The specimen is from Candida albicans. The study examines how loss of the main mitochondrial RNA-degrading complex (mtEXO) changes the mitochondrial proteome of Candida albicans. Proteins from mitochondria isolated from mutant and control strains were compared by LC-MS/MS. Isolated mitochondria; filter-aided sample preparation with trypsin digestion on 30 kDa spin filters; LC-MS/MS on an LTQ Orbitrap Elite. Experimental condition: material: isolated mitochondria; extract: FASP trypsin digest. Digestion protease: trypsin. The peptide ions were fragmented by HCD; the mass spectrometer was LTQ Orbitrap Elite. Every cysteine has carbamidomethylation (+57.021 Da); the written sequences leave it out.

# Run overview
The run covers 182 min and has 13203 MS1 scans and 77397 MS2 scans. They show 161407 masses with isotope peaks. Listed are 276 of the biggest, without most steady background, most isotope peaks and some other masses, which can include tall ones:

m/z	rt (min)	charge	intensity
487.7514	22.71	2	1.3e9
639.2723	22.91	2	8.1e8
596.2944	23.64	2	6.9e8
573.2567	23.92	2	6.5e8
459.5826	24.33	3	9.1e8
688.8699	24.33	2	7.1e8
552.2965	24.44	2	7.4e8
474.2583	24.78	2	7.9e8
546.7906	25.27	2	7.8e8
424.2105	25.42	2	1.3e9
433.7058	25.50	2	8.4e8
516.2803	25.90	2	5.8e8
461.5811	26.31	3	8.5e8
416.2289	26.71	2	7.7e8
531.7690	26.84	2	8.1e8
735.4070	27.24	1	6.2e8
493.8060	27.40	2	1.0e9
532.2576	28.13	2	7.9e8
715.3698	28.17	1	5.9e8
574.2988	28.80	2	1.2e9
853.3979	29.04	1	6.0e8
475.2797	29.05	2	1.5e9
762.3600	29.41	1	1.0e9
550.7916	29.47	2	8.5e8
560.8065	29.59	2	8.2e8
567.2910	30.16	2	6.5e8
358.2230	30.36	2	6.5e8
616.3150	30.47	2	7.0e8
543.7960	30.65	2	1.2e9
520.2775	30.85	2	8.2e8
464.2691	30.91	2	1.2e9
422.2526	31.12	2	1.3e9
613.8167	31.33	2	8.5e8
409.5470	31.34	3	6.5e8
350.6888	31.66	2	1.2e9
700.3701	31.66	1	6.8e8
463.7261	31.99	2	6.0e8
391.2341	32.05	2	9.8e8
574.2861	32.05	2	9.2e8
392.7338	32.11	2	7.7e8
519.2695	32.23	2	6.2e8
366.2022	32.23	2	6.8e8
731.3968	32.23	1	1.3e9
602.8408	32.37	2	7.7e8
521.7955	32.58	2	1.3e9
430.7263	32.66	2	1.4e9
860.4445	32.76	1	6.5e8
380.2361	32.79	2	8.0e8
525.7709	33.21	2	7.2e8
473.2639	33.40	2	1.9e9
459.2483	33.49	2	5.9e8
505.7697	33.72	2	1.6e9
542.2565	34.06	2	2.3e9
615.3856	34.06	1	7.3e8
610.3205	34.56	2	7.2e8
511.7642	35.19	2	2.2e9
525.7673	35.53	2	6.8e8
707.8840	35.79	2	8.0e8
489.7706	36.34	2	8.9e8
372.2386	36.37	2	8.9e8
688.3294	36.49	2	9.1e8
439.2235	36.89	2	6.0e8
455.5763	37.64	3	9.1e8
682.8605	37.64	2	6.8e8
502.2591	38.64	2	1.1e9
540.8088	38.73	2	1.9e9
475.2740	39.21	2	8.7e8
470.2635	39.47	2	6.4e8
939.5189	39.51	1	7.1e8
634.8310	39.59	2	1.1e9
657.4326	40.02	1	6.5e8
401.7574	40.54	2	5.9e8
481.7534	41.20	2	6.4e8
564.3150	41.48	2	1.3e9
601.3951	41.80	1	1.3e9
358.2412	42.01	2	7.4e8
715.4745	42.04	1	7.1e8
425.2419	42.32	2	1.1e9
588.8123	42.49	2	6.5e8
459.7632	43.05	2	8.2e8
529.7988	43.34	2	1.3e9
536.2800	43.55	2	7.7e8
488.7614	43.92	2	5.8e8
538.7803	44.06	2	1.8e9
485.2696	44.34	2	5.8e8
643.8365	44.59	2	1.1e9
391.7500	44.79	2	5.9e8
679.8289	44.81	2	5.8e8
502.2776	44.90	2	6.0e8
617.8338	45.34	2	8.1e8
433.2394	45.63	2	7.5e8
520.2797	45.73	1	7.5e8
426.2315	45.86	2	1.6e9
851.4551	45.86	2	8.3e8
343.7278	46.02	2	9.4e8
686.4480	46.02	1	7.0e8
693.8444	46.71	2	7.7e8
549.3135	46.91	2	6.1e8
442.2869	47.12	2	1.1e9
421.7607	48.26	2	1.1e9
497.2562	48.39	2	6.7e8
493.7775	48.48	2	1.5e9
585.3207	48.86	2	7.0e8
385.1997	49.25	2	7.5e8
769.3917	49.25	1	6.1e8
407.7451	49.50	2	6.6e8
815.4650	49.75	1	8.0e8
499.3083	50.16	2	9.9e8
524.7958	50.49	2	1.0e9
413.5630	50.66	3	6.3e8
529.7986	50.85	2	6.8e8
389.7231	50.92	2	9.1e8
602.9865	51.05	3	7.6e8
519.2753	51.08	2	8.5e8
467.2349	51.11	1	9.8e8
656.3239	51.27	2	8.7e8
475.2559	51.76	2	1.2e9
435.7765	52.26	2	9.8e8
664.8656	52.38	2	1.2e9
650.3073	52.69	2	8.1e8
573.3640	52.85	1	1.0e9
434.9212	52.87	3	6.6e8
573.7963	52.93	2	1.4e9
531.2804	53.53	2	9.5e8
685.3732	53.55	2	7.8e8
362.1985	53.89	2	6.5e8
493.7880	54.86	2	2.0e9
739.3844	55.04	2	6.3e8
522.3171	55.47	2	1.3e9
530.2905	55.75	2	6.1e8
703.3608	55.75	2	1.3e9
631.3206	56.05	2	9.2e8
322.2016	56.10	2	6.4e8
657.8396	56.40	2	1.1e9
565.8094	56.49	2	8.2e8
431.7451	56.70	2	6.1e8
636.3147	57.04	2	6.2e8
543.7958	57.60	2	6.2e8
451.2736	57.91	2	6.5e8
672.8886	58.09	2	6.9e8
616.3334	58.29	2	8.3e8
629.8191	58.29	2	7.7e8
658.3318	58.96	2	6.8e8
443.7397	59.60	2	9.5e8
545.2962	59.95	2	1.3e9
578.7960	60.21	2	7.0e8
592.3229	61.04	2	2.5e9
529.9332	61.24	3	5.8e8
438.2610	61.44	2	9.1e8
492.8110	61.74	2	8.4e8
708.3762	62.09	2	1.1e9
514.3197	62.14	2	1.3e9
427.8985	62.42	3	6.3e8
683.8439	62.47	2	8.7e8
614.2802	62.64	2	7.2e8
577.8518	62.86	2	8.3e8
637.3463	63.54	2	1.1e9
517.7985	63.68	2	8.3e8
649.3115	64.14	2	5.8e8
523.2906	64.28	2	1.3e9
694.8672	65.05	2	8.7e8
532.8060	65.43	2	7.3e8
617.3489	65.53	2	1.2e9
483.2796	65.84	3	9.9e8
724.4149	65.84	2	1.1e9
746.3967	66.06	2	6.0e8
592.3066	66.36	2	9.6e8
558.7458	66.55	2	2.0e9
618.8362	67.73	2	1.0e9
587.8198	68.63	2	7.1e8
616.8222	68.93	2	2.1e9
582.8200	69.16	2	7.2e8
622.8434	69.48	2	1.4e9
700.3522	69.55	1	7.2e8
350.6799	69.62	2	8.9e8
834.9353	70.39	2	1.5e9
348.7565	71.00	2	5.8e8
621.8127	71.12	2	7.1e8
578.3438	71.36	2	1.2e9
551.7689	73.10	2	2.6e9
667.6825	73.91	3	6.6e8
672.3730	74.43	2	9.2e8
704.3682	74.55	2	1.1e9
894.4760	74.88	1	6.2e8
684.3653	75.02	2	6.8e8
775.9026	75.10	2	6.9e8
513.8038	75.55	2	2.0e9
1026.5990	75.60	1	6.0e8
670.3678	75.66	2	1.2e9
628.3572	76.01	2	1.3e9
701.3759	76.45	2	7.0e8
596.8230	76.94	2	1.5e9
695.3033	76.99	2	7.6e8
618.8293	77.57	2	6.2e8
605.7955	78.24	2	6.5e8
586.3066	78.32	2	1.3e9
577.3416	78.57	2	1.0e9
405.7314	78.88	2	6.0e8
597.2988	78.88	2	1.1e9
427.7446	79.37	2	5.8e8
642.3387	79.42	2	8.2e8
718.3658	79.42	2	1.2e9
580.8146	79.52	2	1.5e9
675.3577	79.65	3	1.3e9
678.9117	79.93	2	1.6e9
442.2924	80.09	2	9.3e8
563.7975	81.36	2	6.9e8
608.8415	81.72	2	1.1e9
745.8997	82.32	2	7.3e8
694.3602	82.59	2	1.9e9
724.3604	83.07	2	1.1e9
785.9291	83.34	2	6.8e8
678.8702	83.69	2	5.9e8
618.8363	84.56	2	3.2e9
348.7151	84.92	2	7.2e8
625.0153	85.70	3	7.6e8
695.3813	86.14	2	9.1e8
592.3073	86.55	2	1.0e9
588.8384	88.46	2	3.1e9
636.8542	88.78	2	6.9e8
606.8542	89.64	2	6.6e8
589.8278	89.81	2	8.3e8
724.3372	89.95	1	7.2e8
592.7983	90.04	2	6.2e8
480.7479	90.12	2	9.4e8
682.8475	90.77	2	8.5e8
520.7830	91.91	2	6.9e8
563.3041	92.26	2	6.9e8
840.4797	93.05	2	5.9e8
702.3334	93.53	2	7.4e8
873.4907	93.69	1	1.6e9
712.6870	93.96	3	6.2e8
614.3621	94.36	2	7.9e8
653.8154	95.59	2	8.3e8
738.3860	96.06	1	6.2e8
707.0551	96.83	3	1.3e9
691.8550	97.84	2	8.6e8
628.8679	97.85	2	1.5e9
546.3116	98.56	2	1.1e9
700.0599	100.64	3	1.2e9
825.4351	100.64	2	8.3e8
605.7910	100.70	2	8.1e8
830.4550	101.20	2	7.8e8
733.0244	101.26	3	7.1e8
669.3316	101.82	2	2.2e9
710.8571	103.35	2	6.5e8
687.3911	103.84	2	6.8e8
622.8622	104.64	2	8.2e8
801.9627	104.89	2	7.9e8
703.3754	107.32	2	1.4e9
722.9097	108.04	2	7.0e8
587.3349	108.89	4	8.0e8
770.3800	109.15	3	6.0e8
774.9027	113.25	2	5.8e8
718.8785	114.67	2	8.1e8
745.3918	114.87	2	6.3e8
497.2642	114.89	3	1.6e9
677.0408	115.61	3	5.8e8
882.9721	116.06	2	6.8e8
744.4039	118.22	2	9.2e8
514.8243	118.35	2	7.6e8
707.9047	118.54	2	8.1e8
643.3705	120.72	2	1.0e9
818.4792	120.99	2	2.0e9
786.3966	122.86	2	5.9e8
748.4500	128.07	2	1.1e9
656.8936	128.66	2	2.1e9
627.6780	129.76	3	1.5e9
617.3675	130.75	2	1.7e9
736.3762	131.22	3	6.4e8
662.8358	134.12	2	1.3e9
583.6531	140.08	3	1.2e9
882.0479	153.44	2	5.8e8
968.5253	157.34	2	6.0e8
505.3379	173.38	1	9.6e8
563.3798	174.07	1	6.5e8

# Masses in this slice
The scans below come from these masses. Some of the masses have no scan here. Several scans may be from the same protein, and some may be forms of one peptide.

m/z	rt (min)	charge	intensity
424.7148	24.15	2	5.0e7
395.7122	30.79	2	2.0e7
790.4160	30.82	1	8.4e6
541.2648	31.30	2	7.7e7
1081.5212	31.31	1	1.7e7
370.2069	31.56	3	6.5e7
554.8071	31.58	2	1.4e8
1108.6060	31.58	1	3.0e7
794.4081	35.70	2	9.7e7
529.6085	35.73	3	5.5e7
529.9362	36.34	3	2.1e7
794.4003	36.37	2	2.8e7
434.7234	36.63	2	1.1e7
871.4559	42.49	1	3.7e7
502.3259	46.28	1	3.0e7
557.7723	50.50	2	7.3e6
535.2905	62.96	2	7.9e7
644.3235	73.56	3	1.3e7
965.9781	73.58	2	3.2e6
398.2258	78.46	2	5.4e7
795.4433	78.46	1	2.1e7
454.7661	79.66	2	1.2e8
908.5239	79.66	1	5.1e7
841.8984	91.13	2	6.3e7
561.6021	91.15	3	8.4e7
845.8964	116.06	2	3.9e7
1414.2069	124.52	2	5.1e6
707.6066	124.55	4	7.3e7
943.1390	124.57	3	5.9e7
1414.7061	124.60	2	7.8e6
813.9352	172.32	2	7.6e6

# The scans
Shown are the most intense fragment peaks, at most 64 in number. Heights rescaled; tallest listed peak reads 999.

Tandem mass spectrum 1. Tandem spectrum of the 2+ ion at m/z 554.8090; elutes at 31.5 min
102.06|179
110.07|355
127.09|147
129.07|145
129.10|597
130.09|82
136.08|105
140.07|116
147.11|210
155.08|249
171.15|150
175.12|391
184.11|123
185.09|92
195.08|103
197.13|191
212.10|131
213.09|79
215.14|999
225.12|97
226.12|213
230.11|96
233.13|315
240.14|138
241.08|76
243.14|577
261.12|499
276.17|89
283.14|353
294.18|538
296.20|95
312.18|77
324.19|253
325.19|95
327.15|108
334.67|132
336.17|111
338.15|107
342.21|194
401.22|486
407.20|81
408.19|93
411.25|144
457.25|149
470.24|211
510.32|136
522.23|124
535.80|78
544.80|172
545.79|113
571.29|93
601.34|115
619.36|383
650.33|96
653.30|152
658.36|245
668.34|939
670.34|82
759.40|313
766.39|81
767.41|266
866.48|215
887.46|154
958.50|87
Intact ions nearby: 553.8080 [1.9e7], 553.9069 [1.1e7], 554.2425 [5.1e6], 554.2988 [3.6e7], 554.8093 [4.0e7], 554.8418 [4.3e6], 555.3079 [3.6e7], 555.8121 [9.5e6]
Peak identities: y1 +K = 147.11 | y4 +HAD = 470.24 | y5 +T = 571.29 | y6 +P = 668.34 | y6++ = 334.67 | y7 +V = 767.41 | y8 +V = 866.48 | b2 +EI = 243.14 | b3 +V = 342.21 | y1-H2O = 129.10 | y1-NH3 = 130.09 | y6-H2O = 650.33 | b2-H2O = 225.12 | b3-H2O = 324.19 | a1 = 102.06 | a2 = 215.14 | VVP internal = 296.20 | PTH internal = 336.17 | PTHA internal = 407.20 | PTHAD internal = 522.23 | imm H = 110.07
Top hit: EIVVPTHADK
Est. probability: 99%
Alternative assignments: none found
Source protein: NADH-ubiquinone oxidoreductase chain 1 (NAD1, Q9B8D6)

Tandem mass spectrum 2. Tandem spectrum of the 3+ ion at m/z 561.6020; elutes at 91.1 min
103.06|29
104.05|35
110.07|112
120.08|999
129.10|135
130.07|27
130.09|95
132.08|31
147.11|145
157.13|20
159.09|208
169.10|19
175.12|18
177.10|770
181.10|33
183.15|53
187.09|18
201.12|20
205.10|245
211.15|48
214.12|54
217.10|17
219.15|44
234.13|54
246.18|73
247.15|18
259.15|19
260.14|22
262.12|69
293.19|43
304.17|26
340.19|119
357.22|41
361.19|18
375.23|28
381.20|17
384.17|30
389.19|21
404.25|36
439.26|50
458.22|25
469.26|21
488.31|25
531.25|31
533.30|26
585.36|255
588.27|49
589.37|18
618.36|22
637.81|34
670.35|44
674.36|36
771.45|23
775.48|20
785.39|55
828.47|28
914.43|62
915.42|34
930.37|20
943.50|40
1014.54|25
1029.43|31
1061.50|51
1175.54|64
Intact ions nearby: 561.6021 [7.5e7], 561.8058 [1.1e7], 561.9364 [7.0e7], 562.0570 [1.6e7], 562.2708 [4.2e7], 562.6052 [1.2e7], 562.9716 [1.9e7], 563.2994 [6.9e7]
Peak identities: y1 +K = 147.11 | y2 +V = 246.18 | y4 +SA = 404.25 | y5 +E = 533.30 | y6 +H = 670.35 | y7 +D = 785.39 | y8 +E = 914.43 | y9 +F = 1061.50 | y9++ = 531.25 | y10 +N = 1175.54 | y10++ = 588.27 | y11++ +V = 637.81 | b2 +GF = 205.10 | b3 +G = 262.12 | y1-H2O = 129.10 | y1-NH3 = 130.09 | b2-H2O = 187.09 | a2 = 177.10 | a3 = 234.13 | VN internal = 214.12 | FV-CO internal = 219.15 | FV internal = 247.15 | GFV internal = 304.17 | FVN internal = 361.19 | imm H = 110.07 | imm F = 120.08
Top hit: GFGFVNFEDHESAVK
Est. probability: 99%
Alternative assignments: none found
Source protein: Polyadenylate-binding protein, cytoplasmic and nuclear (PAB1, Q5AI15)

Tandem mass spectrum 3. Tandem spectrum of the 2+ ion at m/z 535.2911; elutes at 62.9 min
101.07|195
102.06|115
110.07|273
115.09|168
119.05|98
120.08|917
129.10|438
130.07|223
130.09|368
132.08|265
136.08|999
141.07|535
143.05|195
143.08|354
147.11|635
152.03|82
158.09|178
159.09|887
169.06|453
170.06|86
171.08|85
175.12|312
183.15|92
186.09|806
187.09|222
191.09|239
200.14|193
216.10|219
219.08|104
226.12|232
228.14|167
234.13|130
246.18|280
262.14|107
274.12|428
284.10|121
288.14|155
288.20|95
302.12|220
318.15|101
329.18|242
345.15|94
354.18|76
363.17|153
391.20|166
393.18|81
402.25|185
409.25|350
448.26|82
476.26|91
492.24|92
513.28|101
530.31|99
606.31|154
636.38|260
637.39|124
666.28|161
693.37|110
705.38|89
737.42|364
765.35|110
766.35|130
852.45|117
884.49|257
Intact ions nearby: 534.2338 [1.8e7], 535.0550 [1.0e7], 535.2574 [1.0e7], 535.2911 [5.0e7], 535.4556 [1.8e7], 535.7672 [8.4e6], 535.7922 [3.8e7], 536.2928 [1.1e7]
Peak identities: y1 +K = 147.11 | y2 +V = 246.18 | y3 +Y = 409.25 | y5 +NI = 636.38 | y6 +T = 737.42 | y7 +F = 884.49 | b2 +AN = 186.09 | y1-H2O = 129.10 | y1-NH3 = 130.09 | b2-NH3 = 169.06 | a2 = 158.09 | TNI internal = 329.18 | NFT-H2O internal = 345.15 | NFT internal = 363.17 | NIY internal = 391.20 | imm F = 120.08 | imm Y = 136.08
Top hit: ANFTNIYVK
Est. probability: 99%
Alternative assignments: none found
Source protein: Polyadenylate-binding protein, cytoplasmic and nuclear (PAB1, Q5AI15)

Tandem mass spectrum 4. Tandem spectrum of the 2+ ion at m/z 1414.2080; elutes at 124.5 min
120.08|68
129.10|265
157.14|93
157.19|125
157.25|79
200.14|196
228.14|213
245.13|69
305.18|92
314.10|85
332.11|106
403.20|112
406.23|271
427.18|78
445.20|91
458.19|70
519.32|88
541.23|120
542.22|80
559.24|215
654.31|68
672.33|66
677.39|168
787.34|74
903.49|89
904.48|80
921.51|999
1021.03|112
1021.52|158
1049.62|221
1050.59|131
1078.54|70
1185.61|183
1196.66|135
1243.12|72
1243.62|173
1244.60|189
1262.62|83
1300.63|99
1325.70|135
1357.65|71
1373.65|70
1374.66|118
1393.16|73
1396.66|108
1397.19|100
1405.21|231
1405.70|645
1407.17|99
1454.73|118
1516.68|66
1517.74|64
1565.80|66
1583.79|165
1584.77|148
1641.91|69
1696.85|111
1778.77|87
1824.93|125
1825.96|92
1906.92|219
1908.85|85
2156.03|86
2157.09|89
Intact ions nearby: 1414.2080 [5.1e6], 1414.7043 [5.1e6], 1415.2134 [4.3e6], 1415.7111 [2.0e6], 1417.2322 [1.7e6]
Peak identities: y3 +SAK = 305.18 | y4 +T = 406.23 | y5 +I = 519.32 | y7 +GT = 677.39 | y9 +PF = 921.51 | y10 +K = 1049.62 | y11 +F = 1196.66 | y12 +E = 1325.70 | y13 +E = 1454.73 | y14 +E = 1583.79 | y15 +L = 1696.85 | y18++ +SEK = 1021.03 | y19++ +D = 1078.54 | y21++ +TI = 1185.61 | y22++ +D = 1243.12 | y23++ +D = 1300.63 | b2 +NL = 228.14 | b4 +DD = 458.19 | b5 +T = 559.24 | b6 +I = 672.33 | b7 +D = 787.34 | b11 = 1244.60 | b12 +E = 1373.65 | b15 +EEF = 1778.77 | b16 +K = 1906.92 | y1-H2O = 129.10 | y9-H2O = 903.49 | y9-NH3 = 904.48 | y14-H2O = 1565.80 | b5-H2O = 541.23 | b5-NH3 = 542.22 | b6-H2O = 654.31 | a2 = 200.14 | precursor-H2O++ = 1405.21 | precursor-NH3++ = 1405.70 | PF internal = 245.13 | DDT-H2O internal = 314.10 | DDT internal = 332.11 | PFGT internal = 403.20 | LDDT internal = 445.20 | imm F = 120.08 | y22++ M+1 = 1243.62
Top hit: NLDDTIDSEKLEEEFKPFGTITSAK
Est. probability: 99%
Alternative assignments: none found
Source protein: Polyadenylate-binding protein, cytoplasmic and nuclear (PAB1, Q5AI15)

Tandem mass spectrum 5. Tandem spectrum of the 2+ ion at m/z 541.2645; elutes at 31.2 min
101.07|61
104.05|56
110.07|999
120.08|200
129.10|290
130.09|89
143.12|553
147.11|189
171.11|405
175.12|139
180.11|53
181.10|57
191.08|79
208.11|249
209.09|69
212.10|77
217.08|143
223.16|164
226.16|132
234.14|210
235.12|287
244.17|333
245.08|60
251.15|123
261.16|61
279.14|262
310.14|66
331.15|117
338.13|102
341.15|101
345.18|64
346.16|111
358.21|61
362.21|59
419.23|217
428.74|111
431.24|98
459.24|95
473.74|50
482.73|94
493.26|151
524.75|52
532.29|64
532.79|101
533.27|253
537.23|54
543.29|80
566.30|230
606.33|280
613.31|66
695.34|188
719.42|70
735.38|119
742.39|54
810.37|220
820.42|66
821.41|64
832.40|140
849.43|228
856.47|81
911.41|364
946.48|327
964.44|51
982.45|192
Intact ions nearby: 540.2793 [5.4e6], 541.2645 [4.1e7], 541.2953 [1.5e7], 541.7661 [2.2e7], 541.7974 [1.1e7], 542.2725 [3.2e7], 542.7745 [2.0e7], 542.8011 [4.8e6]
Peak identities: y1 +K = 147.11 | y3 +QS = 362.21 | y4 +G = 419.23 | y5 +F = 566.30 | y6 +E = 695.34 | y7 +D = 810.37 | y8 +T = 911.41 | y9 +A = 982.45 | b2 +VA = 171.11 | y1-H2O = 129.10 | y1-NH3 = 130.09 | y3-NH3 = 345.18 | y9-H2O = 964.44 | y9-H2O++ = 482.73 | a2 = 143.12 | a3 = 244.17 | imm Q = 101.07 | imm F = 120.08
Top hit: VATDEFGQSK
Est. probability: 99%
Alternative assignments: none found
Source protein: Polyadenylate-binding protein, cytoplasmic and nuclear (PAB1, Q5AI15)

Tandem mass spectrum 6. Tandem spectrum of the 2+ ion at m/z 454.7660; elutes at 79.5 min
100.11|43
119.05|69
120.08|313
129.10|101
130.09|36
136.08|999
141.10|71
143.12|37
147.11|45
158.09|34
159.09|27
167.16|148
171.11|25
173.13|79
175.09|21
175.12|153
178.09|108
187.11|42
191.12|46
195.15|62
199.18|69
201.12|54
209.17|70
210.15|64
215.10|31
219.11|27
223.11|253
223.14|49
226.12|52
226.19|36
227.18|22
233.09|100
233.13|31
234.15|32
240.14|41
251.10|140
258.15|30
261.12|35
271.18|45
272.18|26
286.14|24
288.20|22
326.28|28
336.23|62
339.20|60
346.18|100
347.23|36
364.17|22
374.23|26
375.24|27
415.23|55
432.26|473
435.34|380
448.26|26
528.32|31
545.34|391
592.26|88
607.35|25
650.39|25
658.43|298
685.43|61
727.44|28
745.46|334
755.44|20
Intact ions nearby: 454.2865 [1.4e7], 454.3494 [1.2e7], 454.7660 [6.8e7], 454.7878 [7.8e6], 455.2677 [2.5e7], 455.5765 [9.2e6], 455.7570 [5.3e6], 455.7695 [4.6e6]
Peak identities: y1 +R = 175.12 | y2 +I = 288.20 | y3 +S = 375.24 | y4 +G = 432.26 | y5 +L = 545.34 | y6 +L = 658.43 | y7 +S = 745.46 | b2 +YS = 251.10 | y1-NH3 = 158.09 | y2-NH3 = 271.18 | y4-NH3 = 415.23 | y5-NH3 = 528.32 | y7-H2O = 727.44 | b2-H2O = 233.09 | b3-H2O = 346.18 | a2 = 223.11 | LG-CO internal = 143.12 | LG internal = 171.11 | SL-CO internal = 173.13 | LL-CO internal = 199.18 | SL internal = 201.12 | LL internal = 227.18 | LGS-H2O internal = 240.14 | LGS internal = 258.15 | imm Y = 136.08
Top hit: YSLLGSIR
Est. probability: 99%
Alternative assignments: none found
Source protein: NADH-ubiquinone oxidoreductase chain 1 (NAD1, Q9B8D6)

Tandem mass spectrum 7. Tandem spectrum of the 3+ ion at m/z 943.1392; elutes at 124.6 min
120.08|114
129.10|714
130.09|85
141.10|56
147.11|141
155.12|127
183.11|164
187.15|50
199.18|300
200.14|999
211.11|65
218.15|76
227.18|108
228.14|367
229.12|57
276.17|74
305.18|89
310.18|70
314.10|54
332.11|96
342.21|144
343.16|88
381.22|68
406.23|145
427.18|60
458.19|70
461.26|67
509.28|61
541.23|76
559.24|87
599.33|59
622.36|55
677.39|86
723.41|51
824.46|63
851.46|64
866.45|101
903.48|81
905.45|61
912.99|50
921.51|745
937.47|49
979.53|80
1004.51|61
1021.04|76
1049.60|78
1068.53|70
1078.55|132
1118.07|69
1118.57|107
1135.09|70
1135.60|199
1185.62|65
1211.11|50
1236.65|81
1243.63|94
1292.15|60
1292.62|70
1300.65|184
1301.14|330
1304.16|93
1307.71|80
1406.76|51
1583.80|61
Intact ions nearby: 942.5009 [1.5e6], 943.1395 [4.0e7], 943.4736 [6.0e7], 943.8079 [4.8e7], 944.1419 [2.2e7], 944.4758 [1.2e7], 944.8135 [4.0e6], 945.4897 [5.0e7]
The same neutral mass as scan 4, in a different charge state and at about the same time. Shared peaks include that scan's y7, y9, y10, y14, y18++, y19++, y21++ and y23++.
Peak identities: y1 +K = 147.11 | y2 +A = 218.15 | y3 +S = 305.18 | y4 +T = 406.23 | y7 +GTI = 677.39 | y8 +F = 824.46 | y9 +P = 921.51 | y9++ = 461.26 | y10 +K = 1049.60 | y14 = 1583.80 | y16++ +KL = 912.99 | y18++ +SE = 1021.04 | y19++ +D = 1078.55 | y20++ +I = 1135.09 | y21++ +T = 1185.62 | y23++ +DD = 1300.65 | b2 +NL = 228.14 | b3 +D = 343.16 | b4 +D = 458.19 | b5 +T = 559.24 | y1-H2O = 129.10 | y1-NH3 = 130.09 | y12-H2O = 1307.71 | b2-NH3 = 211.11 | b5-H2O = 541.23 | a2 = 200.14 | precursor-NH3+++ = 937.47 | LD internal = 229.12 | FK internal = 276.17 | DDT-H2O internal = 314.10 | DDT internal = 332.11 | imm F = 120.08 | y23++ M+1 = 1301.14
Top hit: NLDDTIDSEKLEEEFKPFGTITSAK
Est. probability: 99%
Alternative assignments: none found
Source protein: Polyadenylate-binding protein, cytoplasmic and nuclear (PAB1, Q5AI15)

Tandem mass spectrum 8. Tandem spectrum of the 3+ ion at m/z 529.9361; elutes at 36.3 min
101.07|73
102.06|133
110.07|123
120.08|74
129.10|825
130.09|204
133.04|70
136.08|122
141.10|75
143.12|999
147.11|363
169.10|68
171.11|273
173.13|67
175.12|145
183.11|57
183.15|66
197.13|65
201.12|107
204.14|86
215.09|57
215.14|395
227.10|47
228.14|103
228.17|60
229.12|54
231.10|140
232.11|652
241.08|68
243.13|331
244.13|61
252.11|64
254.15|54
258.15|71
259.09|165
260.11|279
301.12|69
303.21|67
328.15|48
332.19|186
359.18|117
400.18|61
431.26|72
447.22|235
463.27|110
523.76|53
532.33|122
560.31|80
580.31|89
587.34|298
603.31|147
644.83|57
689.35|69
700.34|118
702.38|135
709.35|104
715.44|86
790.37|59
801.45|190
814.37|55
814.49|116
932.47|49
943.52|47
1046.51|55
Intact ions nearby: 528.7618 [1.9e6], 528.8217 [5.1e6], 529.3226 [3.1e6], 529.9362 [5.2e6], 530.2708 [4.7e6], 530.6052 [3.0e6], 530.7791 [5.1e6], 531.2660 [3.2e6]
Peak identities: y1 +K = 147.11 | y3 +GQ = 332.19 | y4 +N[+0.9840] = 447.22 | y5 +I = 560.31 | y6 +E = 689.35 | y8 +DK = 932.47 | y9 +N = 1046.51 | y9++ = 523.76 | y10++ +L = 580.31 | y11++ +E = 644.83 | y12++ +E = 709.35 | b2 +AV = 171.11 | y1-H2O = 129.10 | y1-NH3 = 130.09 | y2-NH3 = 258.15 | y12-H2O++ = 700.34 | a2 = 143.12 | N[+0.9840]GQ internal = 301.12 | imm Q = 101.07 | imm E = 102.06
Top hit: AVEELNDKEIN[+0.9840]GQK
Est. probability: 99%
Alternative assignments: none found
Source protein: Polyadenylate-binding protein, cytoplasmic and nuclear (PAB1, Q5AI15)

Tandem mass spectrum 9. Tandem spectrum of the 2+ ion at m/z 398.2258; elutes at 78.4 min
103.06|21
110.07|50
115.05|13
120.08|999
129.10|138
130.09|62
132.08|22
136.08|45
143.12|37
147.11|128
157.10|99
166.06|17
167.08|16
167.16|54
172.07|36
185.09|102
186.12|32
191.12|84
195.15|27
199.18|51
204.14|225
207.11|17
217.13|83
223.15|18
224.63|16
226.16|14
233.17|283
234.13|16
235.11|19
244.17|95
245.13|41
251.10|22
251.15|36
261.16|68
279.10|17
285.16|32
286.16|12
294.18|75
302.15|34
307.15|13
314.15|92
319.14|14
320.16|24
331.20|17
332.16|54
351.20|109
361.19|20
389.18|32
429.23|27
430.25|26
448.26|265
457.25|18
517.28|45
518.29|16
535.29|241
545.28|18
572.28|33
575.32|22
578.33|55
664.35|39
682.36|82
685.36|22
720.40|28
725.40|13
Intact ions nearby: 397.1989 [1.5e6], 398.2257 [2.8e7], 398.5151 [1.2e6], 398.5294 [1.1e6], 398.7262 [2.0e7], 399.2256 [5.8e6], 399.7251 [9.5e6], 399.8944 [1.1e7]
Peak identities: y1 +K = 147.11 | y2 +G = 204.14 | y3 +F = 351.20 | y4 +P = 448.26 | y4++ = 224.63 | y5 +S = 535.29 | y6 +F = 682.36 | b2 +LF = 261.16 | y1-H2O = 129.10 | y1-NH3 = 130.09 | y2-H2O = 186.12 | y4-H2O = 430.25 | y5-H2O = 517.28 | y6-H2O = 664.35 | a2 = 233.17 | SP-CO internal = 157.10 | SP-H2O internal = 167.08 | SP internal = 185.09 | FS-CO internal = 207.11 | PF-CO internal = 217.13 | FS internal = 235.11 | PF internal = 245.13 | PFG internal = 302.15 | FSP-H2O internal = 314.15 | FSP internal = 332.16 | SPFG internal = 389.18 | imm F = 120.08
Top hit: LFSPFGK
Est. probability: 99%
Alternative assignments: none found
Source protein: Polyadenylate-binding protein, cytoplasmic and nuclear (PAB1, Q5AI15)

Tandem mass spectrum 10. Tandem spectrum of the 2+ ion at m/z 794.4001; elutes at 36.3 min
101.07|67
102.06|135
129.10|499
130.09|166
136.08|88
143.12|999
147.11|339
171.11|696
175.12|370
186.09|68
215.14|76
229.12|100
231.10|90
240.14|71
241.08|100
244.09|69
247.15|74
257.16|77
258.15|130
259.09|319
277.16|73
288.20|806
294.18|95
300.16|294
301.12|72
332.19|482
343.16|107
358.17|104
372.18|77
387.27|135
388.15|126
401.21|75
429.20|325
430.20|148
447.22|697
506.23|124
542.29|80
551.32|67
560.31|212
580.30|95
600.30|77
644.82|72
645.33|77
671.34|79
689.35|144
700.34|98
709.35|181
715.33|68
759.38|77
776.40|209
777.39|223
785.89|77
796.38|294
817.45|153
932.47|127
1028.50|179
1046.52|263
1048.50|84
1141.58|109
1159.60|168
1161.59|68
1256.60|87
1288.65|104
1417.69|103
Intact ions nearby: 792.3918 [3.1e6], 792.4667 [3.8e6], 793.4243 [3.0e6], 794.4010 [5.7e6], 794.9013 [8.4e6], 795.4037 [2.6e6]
The same neutral mass as scan 8, in a different charge state and at about the same time. Recurring here: scan 8's y4, y5, y6, y8, y9, y10++, y11++ and y12++.
Peak identities: y1 +K = 147.11 | y3 +GQ = 332.19 | y4 +N[+0.9840] = 447.22 | y5 +I = 560.31 | y6 +E = 689.35 | y7 +K = 817.45 | y8 +D = 932.47 | y9 +N = 1046.52 | y10 +L = 1159.60 | y10++ = 580.30 | y11 +E = 1288.65 | y11++ = 644.82 | y12 +E = 1417.69 | y12++ = 709.35 | b2 +AV = 171.11 | b3 +E = 300.16 | b4 +E = 429.20 | b5 +L = 542.29 | b9 = 1028.50 | b10 +I = 1141.58 | b11 +N[+0.9840] = 1256.60 | y1-H2O = 129.10 | y1-NH3 = 130.09 | y2-H2O = 257.16 | y2-NH3 = 258.15 | y4-NH3 = 430.20 | y6-H2O = 671.34 | y12-H2O++ = 700.34 | a2 = 143.12 | a4 = 401.21 | precursor-NH3++ = 785.89 | GQ internal = 186.09 | VE internal = 229.12 | EE-CO internal = 231.10 | EE-H2O internal = 241.08 | EE internal = 259.09 | N[+0.9840]GQ internal = 301.12 | LND internal = 343.16 | EEL internal = 372.18 | imm Q = 101.07 | imm E = 102.06 | y11++ M+1 = 645.33
Top hit: AVEELNDKEIN[+0.9840]GQK
Est. probability: 99%
Alternative assignments: none found
Source protein: Polyadenylate-binding protein, cytoplasmic and nuclear (PAB1, Q5AI15)

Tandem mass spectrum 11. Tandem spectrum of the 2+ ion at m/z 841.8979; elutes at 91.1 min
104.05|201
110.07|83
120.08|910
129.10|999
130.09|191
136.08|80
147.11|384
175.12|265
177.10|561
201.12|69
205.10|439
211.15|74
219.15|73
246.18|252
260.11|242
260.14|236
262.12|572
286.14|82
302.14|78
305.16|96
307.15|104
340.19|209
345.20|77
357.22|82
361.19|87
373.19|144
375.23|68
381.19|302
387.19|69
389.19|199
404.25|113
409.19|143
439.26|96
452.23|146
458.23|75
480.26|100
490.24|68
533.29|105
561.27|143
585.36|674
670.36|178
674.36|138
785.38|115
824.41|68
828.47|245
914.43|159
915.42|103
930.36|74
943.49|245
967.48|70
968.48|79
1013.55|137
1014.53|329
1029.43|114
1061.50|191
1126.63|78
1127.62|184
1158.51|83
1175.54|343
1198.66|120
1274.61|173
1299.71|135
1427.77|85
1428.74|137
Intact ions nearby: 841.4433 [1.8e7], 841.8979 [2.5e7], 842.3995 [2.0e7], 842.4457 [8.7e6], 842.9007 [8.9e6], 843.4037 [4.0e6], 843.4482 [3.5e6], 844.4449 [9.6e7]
The same neutral mass as scan 2, at another charge and at about the same time. The peaks in common include that scan's y2, y4, y5, y6, y7, y8, y9 and y10.
Peak identities: y1 +K = 147.11 | y2 +V = 246.18 | y4 +SA = 404.25 | y5 +E = 533.29 | y6 +H = 670.36 | y7 +D = 785.38 | y8 +E = 914.43 | y9 +F = 1061.50 | y10 +N = 1175.54 | y11 +V = 1274.61 | b2 +GF = 205.10 | b3 +G = 262.12 | b4 +F = 409.19 | y1-H2O = 129.10 | y1-NH3 = 130.09 | y10-NH3 = 1158.51 | a2 = 177.10 | a4 = 381.19 | FVN internal = 361.19 | ESAV internal = 387.19 | imm H = 110.07 | imm F = 120.08
Top hit: GFGFVNFEDHESAVK
Est. probability: 99%
Alternative assignments: none found
Source protein: Polyadenylate-binding protein, cytoplasmic and nuclear (PAB1, Q5AI15)

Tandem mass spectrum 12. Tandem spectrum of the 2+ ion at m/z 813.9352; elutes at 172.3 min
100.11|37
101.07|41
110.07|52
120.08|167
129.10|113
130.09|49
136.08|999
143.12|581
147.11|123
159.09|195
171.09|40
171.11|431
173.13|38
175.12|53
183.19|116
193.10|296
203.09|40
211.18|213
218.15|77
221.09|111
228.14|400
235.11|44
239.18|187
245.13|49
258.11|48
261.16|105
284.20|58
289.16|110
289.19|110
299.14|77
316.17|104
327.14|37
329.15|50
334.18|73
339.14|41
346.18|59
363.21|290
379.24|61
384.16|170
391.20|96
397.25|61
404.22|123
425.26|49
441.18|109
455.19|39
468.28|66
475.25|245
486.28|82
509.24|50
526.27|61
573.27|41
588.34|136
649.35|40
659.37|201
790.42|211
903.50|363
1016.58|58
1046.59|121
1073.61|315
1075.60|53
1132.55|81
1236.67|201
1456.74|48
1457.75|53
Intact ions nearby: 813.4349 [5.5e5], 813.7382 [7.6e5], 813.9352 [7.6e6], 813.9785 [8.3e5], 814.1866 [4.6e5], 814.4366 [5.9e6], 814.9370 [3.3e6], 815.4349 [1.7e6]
Peak identities: y1 +K = 147.11 | y2 +A = 218.15 | y3 +A = 289.19 | y4 +D = 404.22 | y5 +A = 475.25 | y6 +I = 588.34 | y7 +A = 659.37 | y8 +M = 790.42 | y9 +L = 903.50 | y10 +I = 1016.58 | y11 +G = 1073.61 | y12 +Y = 1236.67 | b2 +AV = 171.11 | b3 +G = 228.14 | b4 +Y = 391.20 | y1-H2O = 129.10 | y1-NH3 = 130.09 | a2 = 143.12 | a4 = 363.21 | GY-CO internal = 193.10 | MA internal = 203.09 | GY internal = 221.09 | LM internal = 245.13 | ADA internal = 258.11 | GIL internal = 284.20 | YY-CO internal = 299.14 | LMA internal = 316.17 | YY internal = 327.14 | ADAA internal = 329.15 | YGI internal = 334.18 | GYY internal = 384.16 | GYYG internal = 441.18 | imm Y = 136.08
Top hit: AVGYYGILMAIADAAK
Est. probability: 99%
Alternative assignments: none found
Source protein: NADH-ubiquinone oxidoreductase chain 1 (NAD1, Q9B8D6)

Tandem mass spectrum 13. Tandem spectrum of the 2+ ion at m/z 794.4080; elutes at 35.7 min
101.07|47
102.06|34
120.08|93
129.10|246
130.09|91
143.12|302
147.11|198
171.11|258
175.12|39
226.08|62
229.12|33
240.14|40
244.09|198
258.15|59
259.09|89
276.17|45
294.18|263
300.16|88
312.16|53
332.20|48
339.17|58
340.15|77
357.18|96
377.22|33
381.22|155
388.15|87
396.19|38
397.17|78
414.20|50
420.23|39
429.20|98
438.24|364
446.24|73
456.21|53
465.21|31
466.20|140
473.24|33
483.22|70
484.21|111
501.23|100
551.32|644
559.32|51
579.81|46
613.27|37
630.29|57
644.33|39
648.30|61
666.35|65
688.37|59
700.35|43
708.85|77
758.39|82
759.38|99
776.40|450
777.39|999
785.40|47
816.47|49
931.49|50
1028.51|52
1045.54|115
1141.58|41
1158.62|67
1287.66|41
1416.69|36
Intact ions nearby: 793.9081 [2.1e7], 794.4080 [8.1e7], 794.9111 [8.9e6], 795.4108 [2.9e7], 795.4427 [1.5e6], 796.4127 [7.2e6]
Peak identities: y1 +K = 147.11 | y3 +GQ = 332.20 | y4 +N = 446.24 | y5 +I = 559.32 | y6 +E = 688.37 | y7 +K = 816.47 | y8 +D = 931.49 | y9 +N = 1045.54 | y10 +L = 1158.62 | y10++ = 579.81 | y11 +E = 1287.66 | y11++ = 644.33 | y12 +E = 1416.69 | y12++ = 708.85 | y13++ +V = 758.39 | b2 +AV = 171.11 | b3 +E = 300.16 | b4 +E = 429.20 | b10 = 1141.58 | y1-H2O = 129.10 | y1-NH3 = 130.09 | y2-NH3 = 258.15 | y9-NH3 = 1028.51 | y12-NH3++ = 700.35 | a2 = 143.12 | precursor-NH3++ = 785.40 | ELN-H2O internal = 339.17 | ELN internal = 357.18 | EING internal = 414.20 | imm Q = 101.07 | imm E = 102.06
Top hit: AVEELNDKEINGQK picked at isotope +1
Est. probability: 99%
Alternative assignments: none found
Source protein: Polyadenylate-binding protein, cytoplasmic and nuclear (PAB1, Q5AI15)

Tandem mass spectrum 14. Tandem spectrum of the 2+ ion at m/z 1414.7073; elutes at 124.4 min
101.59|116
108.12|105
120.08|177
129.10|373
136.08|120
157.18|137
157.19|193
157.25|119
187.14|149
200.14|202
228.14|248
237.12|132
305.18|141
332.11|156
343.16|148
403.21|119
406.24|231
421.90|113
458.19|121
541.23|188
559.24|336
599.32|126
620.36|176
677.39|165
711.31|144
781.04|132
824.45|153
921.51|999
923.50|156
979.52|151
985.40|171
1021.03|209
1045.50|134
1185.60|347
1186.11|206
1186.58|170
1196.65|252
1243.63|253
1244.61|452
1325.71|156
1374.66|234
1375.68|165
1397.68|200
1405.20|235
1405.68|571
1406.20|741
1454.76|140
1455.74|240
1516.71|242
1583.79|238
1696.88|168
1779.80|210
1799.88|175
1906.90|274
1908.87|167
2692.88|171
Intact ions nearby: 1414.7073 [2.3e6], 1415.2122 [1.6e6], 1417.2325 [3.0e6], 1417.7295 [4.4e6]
Peak identities: y3 +SAK = 305.18 | y4 +T = 406.24 | y6 +TI = 620.36 | y7 +G = 677.39 | y8 +F = 824.45 | y9 +P = 921.51 | y11 +FK = 1196.65 | y12 +E = 1325.71 | y13 +E = 1454.76 | y14 +E = 1583.79 | y15 +L = 1696.88 | y18++ +SEK = 1021.03 | y21++ +TID = 1185.60 | b2 +NL = 228.14 | b3 +D = 343.16 | b4 +D = 458.19 | b5 +T = 559.24 | b11 = 1244.61 | b16 = 1906.90 | y1-H2O = 129.10 | b5-H2O = 541.23 | b9-H2O = 985.40 | a2 = 200.14 | precursor-H2O++ = 1405.20 | precursor-NH3++ = 1405.68 | imm F = 120.08
Top hit: NLDDTIDSEKLEEEFKPFGTITSAK picked at isotope +1
Est. probability: 99%
Alternative assignments: none found
Source protein: Polyadenylate-binding protein, cytoplasmic and nuclear (PAB1, Q5AI15)

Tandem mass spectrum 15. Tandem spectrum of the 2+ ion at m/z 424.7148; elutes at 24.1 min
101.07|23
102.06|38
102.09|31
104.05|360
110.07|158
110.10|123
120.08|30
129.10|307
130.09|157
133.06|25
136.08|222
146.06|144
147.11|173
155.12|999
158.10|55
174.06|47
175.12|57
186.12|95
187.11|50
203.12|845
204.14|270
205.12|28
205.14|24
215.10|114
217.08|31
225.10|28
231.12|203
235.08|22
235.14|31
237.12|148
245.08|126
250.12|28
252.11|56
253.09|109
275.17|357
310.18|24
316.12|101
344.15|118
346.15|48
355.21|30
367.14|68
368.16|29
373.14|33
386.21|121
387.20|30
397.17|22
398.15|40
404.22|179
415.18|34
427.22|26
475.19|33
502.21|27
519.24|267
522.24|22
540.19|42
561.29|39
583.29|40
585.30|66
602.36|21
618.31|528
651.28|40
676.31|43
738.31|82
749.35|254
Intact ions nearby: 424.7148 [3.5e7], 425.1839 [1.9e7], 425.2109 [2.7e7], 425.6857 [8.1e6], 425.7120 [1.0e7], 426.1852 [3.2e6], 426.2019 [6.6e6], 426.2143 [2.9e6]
Peak identities: y1 +K = 147.11 | y2 +G = 204.14 | y3 +A = 275.17 | y4 +E = 404.22 | y5 +D = 519.24 | y6 +V = 618.31 | y7 +M = 749.35 | b2 +VM = 231.12 | y1-H2O = 129.10 | y1-NH3 = 130.09 | y2-H2O = 186.12 | y2-NH3 = 187.11 | y4-H2O = 386.21 | y5-NH3 = 502.21 | a2 = 203.12 | VD internal = 215.10 | DE-CO internal = 217.08 | DE internal = 245.08 | DEA internal = 316.12 | VDE internal = 344.15 | MVD internal = 346.15 | DEAG internal = 373.14 | VDEA internal = 415.18 | MVDE internal = 475.19 | imm E = 102.06 | imm M = 104.05
Top hit: VMVDEAGK
Est. probability: 99%
Alternative assignments: none found
Source protein: Polyadenylate-binding protein, cytoplasmic and nuclear (PAB1, Q5AI15)

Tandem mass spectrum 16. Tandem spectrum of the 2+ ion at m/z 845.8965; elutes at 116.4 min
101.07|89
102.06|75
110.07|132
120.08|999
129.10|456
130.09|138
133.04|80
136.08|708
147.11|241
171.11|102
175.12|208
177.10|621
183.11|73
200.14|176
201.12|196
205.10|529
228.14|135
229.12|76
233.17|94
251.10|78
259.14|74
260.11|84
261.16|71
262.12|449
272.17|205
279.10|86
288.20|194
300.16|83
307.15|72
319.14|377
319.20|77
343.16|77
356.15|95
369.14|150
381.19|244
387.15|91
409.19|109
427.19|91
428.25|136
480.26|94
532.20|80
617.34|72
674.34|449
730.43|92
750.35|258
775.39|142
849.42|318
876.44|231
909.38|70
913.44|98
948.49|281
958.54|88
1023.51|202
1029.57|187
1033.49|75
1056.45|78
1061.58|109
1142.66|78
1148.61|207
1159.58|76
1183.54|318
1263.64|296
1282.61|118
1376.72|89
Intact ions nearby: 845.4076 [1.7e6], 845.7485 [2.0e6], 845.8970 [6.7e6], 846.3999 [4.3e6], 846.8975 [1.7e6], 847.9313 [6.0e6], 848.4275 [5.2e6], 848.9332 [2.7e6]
Peak identities: y1 +K = 147.11 | y3 +AT = 319.20 | y6 +PEE = 674.34 | y7 +T = 775.39 | y8 +T = 876.44 | y9 +F = 1023.51 | y10 +C = 1183.54 | y11 +V = 1282.61 | b2 +GF = 205.10 | b3 +G = 262.12 | b4 +F = 409.19 | y1-H2O = 129.10 | y1-NH3 = 130.09 | a2 = 177.10 | a4 = 381.19 | TTP internal = 300.16 | PEE internal = 356.15 | PEEA internal = 427.19 | imm E = 102.06 | imm F = 120.08 | imm C(cam) = 133.04
Top hit: GFGFVCFTTPEEATK
Est. probability: 99%
Alternative assignments: none found
Source protein: Polyadenylate-binding protein, cytoplasmic and nuclear (PAB1, Q5AI15)

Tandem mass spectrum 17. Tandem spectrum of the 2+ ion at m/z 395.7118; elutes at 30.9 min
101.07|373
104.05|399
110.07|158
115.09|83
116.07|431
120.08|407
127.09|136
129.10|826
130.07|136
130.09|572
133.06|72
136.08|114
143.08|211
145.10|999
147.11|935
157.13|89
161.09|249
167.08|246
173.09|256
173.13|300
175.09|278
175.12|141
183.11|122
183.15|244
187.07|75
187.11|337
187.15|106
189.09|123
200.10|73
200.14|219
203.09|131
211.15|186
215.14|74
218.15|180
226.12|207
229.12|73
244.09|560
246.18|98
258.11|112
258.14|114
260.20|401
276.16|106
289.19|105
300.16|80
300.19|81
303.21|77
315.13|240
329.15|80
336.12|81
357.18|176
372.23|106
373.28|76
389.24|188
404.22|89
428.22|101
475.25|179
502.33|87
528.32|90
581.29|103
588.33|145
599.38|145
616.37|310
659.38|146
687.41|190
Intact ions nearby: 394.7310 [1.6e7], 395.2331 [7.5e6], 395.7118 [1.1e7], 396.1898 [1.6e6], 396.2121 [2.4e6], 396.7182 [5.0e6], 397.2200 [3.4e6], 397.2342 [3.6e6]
Compared with scan 12, this peptide measures about 836.45 Da lighter. The peaks in common include scan 12's y1, y2, y3, y4, y5, y6 and y7.
Peak identities: y1 +K = 147.11 | y2 +A = 218.15 | y3 +A = 289.19 | y4 +D = 404.22 | y5 +A = 475.25 | y6 +I = 588.33 | y7 +A = 659.38 | b2 +MA = 203.09 | y1-H2O = 129.10 | y1-NH3 = 130.09 | y2-H2O = 200.14 | a2 = 175.09 | ADA internal = 258.11 | IAD internal = 300.16 | ADAA internal = 329.15 | imm M = 104.05
Top hit: MAIADAAK
Est. probability: 99%
Alternative assignments: none found
Source protein: NADH-ubiquinone oxidoreductase chain 1 (NAD1, Q9B8D6)

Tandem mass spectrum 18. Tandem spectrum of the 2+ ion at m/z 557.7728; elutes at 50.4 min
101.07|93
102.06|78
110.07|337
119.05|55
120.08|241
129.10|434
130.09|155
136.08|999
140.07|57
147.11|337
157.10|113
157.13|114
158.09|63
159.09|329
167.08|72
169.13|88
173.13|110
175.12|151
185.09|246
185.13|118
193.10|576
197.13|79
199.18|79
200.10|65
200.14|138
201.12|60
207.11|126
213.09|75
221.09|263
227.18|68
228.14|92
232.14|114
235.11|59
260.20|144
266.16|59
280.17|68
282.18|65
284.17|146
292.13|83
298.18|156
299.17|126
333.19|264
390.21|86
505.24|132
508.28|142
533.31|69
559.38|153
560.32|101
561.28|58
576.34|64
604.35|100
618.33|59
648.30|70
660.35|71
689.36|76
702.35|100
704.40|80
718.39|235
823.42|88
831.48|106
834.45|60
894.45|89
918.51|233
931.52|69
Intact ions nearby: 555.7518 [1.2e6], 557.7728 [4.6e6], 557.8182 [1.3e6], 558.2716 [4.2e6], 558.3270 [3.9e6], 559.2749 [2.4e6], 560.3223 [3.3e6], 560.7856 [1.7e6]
Peak identities: y1 +K = 147.11 | y2 +H = 284.17 | y4 +NY = 561.28 | y5 +V = 660.35 | y6 +Y = 823.42 | y7 +A = 894.45 | b2 +GY = 221.09 | b3 +A = 292.13 | y1-H2O = 129.10 | y1-NH3 = 130.09 | y2-H2O = 266.16 | a2 = 193.10 | imm H = 110.07 | imm Y = 136.08
Top hit: GYAYVNYHK
Est. probability: 99%
Alternative assignments: none found
Source protein: Polyadenylate-binding protein, cytoplasmic and nuclear (PAB1, Q5AI15)

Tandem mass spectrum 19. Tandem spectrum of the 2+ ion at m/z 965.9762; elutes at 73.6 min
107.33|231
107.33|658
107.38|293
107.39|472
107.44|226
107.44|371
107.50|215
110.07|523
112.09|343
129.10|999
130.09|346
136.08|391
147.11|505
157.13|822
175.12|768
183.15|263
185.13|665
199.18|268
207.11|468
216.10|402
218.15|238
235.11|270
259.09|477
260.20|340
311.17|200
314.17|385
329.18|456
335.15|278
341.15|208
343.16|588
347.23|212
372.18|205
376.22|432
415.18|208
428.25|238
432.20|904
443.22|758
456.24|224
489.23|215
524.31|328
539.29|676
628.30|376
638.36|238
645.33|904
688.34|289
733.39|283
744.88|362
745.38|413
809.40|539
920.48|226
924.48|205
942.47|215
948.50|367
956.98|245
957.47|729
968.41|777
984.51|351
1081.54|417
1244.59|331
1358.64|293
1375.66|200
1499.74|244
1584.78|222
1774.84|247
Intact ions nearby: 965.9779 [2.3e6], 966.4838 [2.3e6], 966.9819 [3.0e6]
Peak identities: y1 +R = 175.12 | y2 +C = 335.15 | y3 +P = 432.20 | y5 +GR = 645.33 | y8 +PIE = 984.51 | y11 +NYN = 1375.66 | y11++ = 688.34 | y12++ +L = 744.88 | y13++ +E = 809.40 | b2 +AI = 185.13 | b3 +E = 314.17 | b4 +E = 443.22 | b13 = 1499.74 | y3-NH3 = 415.18 | y5-NH3 = 628.30 | y9-NH3 = 1081.54 | y10-NH3 = 1244.59 | y11-NH3 = 1358.64 | a2 = 157.13 | precursor-H2O++ = 956.98 | precursor-NH3++ = 957.47 | EE internal = 259.09 | IEE internal = 372.18 | imm R-NH3 = 112.09 | imm Y = 136.08 | y12++ M+1 = 745.38
Top hit: AIEELNYNPIEGRPCR
Est. probability: 99%
Alternative assignments: none found
Source protein: Polyadenylate-binding protein, cytoplasmic and nuclear (PAB1, Q5AI15)

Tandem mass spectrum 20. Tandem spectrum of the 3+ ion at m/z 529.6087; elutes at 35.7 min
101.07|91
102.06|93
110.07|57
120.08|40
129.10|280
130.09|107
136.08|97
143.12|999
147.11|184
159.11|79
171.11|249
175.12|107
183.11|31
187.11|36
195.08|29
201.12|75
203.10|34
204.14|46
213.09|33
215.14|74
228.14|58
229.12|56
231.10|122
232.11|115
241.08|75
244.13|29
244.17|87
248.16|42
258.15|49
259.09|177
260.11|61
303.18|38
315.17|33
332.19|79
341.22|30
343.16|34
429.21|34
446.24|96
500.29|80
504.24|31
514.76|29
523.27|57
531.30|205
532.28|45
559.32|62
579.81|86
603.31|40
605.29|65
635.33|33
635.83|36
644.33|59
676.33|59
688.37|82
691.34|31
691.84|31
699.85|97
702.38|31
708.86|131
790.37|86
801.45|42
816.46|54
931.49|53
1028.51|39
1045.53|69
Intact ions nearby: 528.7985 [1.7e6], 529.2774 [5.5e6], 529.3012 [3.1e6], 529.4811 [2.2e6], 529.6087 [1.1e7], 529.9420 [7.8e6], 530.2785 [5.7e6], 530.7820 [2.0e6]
Against scan 10, the neutral mass is about 0.98 Da lighter. Recurring here: that scan's b2, y1 and y3. Moved by the same mass: scan 10's y4 to 446.24, y5 to 559.32, y6 to 688.37, y7 to 816.46, y8 to 931.49.
Peak identities: y1 +K = 147.11 | y3 +GQ = 332.19 | y4 +N = 446.24 | y5 +I = 559.32 | y6 +E = 688.37 | y7 +K = 816.46 | y8 +D = 931.49 | y9 +N = 1045.53 | y9++ = 523.27 | y10++ +L = 579.81 | y11++ +E = 644.33 | y12++ +E = 708.86 | b2 +AV = 171.11 | b9++ = 514.76 | y1-H2O = 129.10 | y1-NH3 = 130.09 | y2-NH3 = 258.15 | y3-NH3 = 315.17 | y4-NH3 = 429.21 | y11-H2O++ = 635.33 | y12-H2O++ = 699.85 | a2 = 143.12 | VE-CO internal = 201.12 | LN internal = 228.14 | VE internal = 229.12 | EE-CO internal = 231.10 | EE-H2O internal = 241.08 | DK internal = 244.13 | EE internal = 259.09 | LND internal = 343.16 | imm Q = 101.07 | imm E = 102.06 | y11-H2O++ M+1 = 635.83
Top hit: AVEELNDKEINGQK
Est. probability: 99%
Alternative assignments: none found
Source protein: Polyadenylate-binding protein, cytoplasmic and nuclear (PAB1, Q5AI15)

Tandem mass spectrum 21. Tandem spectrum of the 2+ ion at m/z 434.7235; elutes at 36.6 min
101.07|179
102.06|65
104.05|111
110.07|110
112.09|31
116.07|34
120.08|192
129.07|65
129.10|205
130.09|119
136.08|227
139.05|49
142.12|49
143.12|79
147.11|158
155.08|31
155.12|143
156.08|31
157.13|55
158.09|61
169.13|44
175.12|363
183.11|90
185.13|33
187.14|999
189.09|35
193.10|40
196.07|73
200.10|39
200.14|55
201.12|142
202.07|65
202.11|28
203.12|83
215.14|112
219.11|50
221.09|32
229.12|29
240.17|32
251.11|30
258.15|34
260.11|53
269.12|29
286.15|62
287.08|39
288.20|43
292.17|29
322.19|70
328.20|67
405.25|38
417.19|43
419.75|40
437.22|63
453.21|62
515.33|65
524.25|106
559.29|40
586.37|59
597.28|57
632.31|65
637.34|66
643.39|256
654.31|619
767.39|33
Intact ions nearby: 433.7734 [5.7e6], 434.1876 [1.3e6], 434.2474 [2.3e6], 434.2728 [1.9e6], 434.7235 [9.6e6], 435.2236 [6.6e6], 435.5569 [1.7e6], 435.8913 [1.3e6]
Peak identities: y1 +R = 175.12 | y4 +YMQ = 597.28 | y5 +G = 654.31 | y6 +L = 767.39 | b2 +TL = 215.14 | y1-NH3 = 158.09 | y2-NH3 = 286.15 | y3-NH3 = 417.19 | a2 = 187.14 | GY-CO internal = 193.10 | GY internal = 221.09 | MQ internal = 260.11 | imm Q = 101.07 | imm M = 104.05 | imm R-NH3 = 112.09 | imm Y = 136.08
Top hit: TLGYMQR
Est. probability: 99%
Alternative assignments: none found
Source protein: NADH-ubiquinone oxidoreductase chain 1 (NAD1, Q9B8D6)

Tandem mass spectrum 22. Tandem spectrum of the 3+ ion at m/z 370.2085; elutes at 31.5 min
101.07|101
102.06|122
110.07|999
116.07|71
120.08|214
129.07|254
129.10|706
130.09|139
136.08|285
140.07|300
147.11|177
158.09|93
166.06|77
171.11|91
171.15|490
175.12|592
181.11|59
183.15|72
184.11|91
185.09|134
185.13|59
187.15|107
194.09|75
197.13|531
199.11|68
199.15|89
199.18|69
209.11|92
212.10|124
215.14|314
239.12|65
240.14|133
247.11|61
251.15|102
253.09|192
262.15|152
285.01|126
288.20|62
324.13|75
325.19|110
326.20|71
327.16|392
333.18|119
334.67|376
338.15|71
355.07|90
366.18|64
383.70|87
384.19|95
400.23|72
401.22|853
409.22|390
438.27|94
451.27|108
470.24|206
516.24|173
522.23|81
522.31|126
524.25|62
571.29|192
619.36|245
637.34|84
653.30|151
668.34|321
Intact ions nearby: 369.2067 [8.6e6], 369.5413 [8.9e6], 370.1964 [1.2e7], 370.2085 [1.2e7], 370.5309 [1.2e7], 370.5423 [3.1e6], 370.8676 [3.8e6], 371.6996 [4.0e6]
The same neutral mass as scan 1, at another charge and at about the same time. Shared peaks include scan 1's y1, y4, y5, y6 and y6++.
Peak identities: y1 +K = 147.11 | y3 +AD = 333.18 | y4 +H = 470.24 | y5 +T = 571.29 | y6 +P = 668.34 | y6++ = 334.67 | y1-H2O = 129.10 | y1-NH3 = 130.09 | a1 = 102.06 | a2 = 215.14 | HAD internal = 324.13 | PTHAD internal = 522.23 | imm H = 110.07
Top hit: EIVVPTHADK
Est. probability: 98%
Alternative assignments: none found
Source protein: NADH-ubiquinone oxidoreductase chain 1 (NAD1, Q9B8D6)

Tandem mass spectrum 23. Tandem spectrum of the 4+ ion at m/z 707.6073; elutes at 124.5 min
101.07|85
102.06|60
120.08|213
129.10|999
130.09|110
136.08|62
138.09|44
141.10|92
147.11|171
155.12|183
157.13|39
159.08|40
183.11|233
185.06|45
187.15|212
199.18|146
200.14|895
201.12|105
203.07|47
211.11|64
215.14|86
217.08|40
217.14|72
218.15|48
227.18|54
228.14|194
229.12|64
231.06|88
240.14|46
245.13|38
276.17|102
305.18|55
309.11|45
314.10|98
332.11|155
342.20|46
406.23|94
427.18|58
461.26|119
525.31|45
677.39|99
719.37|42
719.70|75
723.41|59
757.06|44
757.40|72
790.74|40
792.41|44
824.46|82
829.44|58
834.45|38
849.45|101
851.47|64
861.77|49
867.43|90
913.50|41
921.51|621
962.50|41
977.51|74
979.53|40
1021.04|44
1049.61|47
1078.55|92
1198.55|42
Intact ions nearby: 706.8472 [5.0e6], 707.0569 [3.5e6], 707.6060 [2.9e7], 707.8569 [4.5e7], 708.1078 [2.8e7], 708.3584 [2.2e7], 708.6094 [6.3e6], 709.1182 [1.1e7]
Same neutral mass as scan 4, at another charge and at about the same time. Shared peaks include scan 4's b2, y3, y4, y7, y9, y10, y18++ and y19++.
Peak identities: y1 +K = 147.11 | y2 +A = 218.15 | y3 +S = 305.18 | y4 +T = 406.23 | y7 +GTI = 677.39 | y8 +F = 824.46 | y9 +P = 921.51 | y9++ = 461.26 | y10 +K = 1049.61 | y10++ = 525.31 | y14++ = 792.41 | y18++ = 1021.04 | y19++ +D = 1078.55 | y19+++ = 719.37 | y20+++ +I = 757.06 | y21+++ +T = 790.74 | y23+++ +DD = 867.43 | b2 +NL = 228.14 | y1-H2O = 129.10 | y1-NH3 = 130.09 | y2-NH3 = 201.12 | b2-NH3 = 211.11 | a2 = 200.14 | GT internal = 159.08 | DS-H2O internal = 185.06 | TI-CO internal = 187.15 | DS internal = 203.07 | TI internal = 215.14 | DT internal = 217.08 | PF-CO internal = 217.14 | LD internal = 229.12 | DD internal = 231.06 | PF internal = 245.13 | FK internal = 276.17 | DDT-H2O internal = 314.10 | DDT internal = 332.11 | imm E = 102.06 | imm F = 120.08 | y19+++ M+1 = 719.70 | y20+++ M+1 = 757.40
Top hit: NLDDTIDSEKLEEEFKPFGTITSAK
Est. probability: 99%
Alternative assignments: none found
Source protein: Polyadenylate-binding protein, cytoplasmic and nuclear (PAB1, Q5AI15)

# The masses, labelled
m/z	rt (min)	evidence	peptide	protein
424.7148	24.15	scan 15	VMVDEAGK	PAB1
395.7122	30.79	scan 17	MAIADAAK	NAD1
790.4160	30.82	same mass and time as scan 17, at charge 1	MAIADAAK	NAD1
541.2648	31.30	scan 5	VATDEFGQSK	PAB1
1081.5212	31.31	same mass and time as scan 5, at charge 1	VATDEFGQSK	PAB1
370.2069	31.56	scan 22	EIVVPTHADK	NAD1
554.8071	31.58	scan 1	EIVVPTHADK	NAD1
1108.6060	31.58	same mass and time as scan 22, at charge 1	EIVVPTHADK	NAD1
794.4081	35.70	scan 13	AVEELNDKEINGQK picked at isotope +1	PAB1
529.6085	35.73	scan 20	AVEELNDKEINGQK	PAB1
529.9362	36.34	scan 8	AVEELNDKEIN[+0.9840]GQK	PAB1
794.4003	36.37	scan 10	AVEELNDKEIN[+0.9840]GQK	PAB1
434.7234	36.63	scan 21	TLGYMQR	NAD1
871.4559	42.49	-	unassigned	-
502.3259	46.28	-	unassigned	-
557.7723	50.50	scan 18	GYAYVNYHK	PAB1
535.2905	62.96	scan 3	ANFTNIYVK	PAB1
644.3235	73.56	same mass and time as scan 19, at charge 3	AIEELNYNPIEGRPCR	PAB1
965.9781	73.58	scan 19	AIEELNYNPIEGRPCR	PAB1
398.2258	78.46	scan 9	LFSPFGK	PAB1
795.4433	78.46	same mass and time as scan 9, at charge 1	LFSPFGK	PAB1
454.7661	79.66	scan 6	YSLLGSIR	NAD1
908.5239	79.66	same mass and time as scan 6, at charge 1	YSLLGSIR	NAD1
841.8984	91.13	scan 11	GFGFVNFEDHESAVK	PAB1
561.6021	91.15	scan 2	GFGFVNFEDHESAVK	PAB1
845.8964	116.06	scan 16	GFGFVCFTTPEEATK	PAB1
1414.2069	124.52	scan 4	NLDDTIDSEKLEEEFKPFGTITSAK	PAB1
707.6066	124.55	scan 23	NLDDTIDSEKLEEEFKPFGTITSAK	PAB1
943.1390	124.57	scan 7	NLDDTIDSEKLEEEFKPFGTITSAK	PAB1
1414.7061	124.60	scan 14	NLDDTIDSEKLEEEFKPFGTITSAK picked at isotope +1	PAB1
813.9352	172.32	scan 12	AVGYYGILMAIADAAK	NAD1

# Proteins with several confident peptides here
- Scans 1, 6, 12, 17, 21 and 22: 5 peptides of NADH-ubiquinone oxidoreductase chain 1 (NAD1, Q9B8D6). These scans cover residues 27-33, 39-54, 59-68 and 129-136 of its 317 residues.
- Scans 2, 3, 4, 5, 7, 8, 9, 10, 11, 13, 14, 15, 16, 18, 19, 20 and 23: 10 peptides of Polyadenylate-binding protein, cytoplasmic and nuclear (PAB1, Q5AI15). These scans cover residues 94-102, 109-124, 171-180, 230-238, 252-258, 274-302, 342-374 and 377-391 of its 629 residues.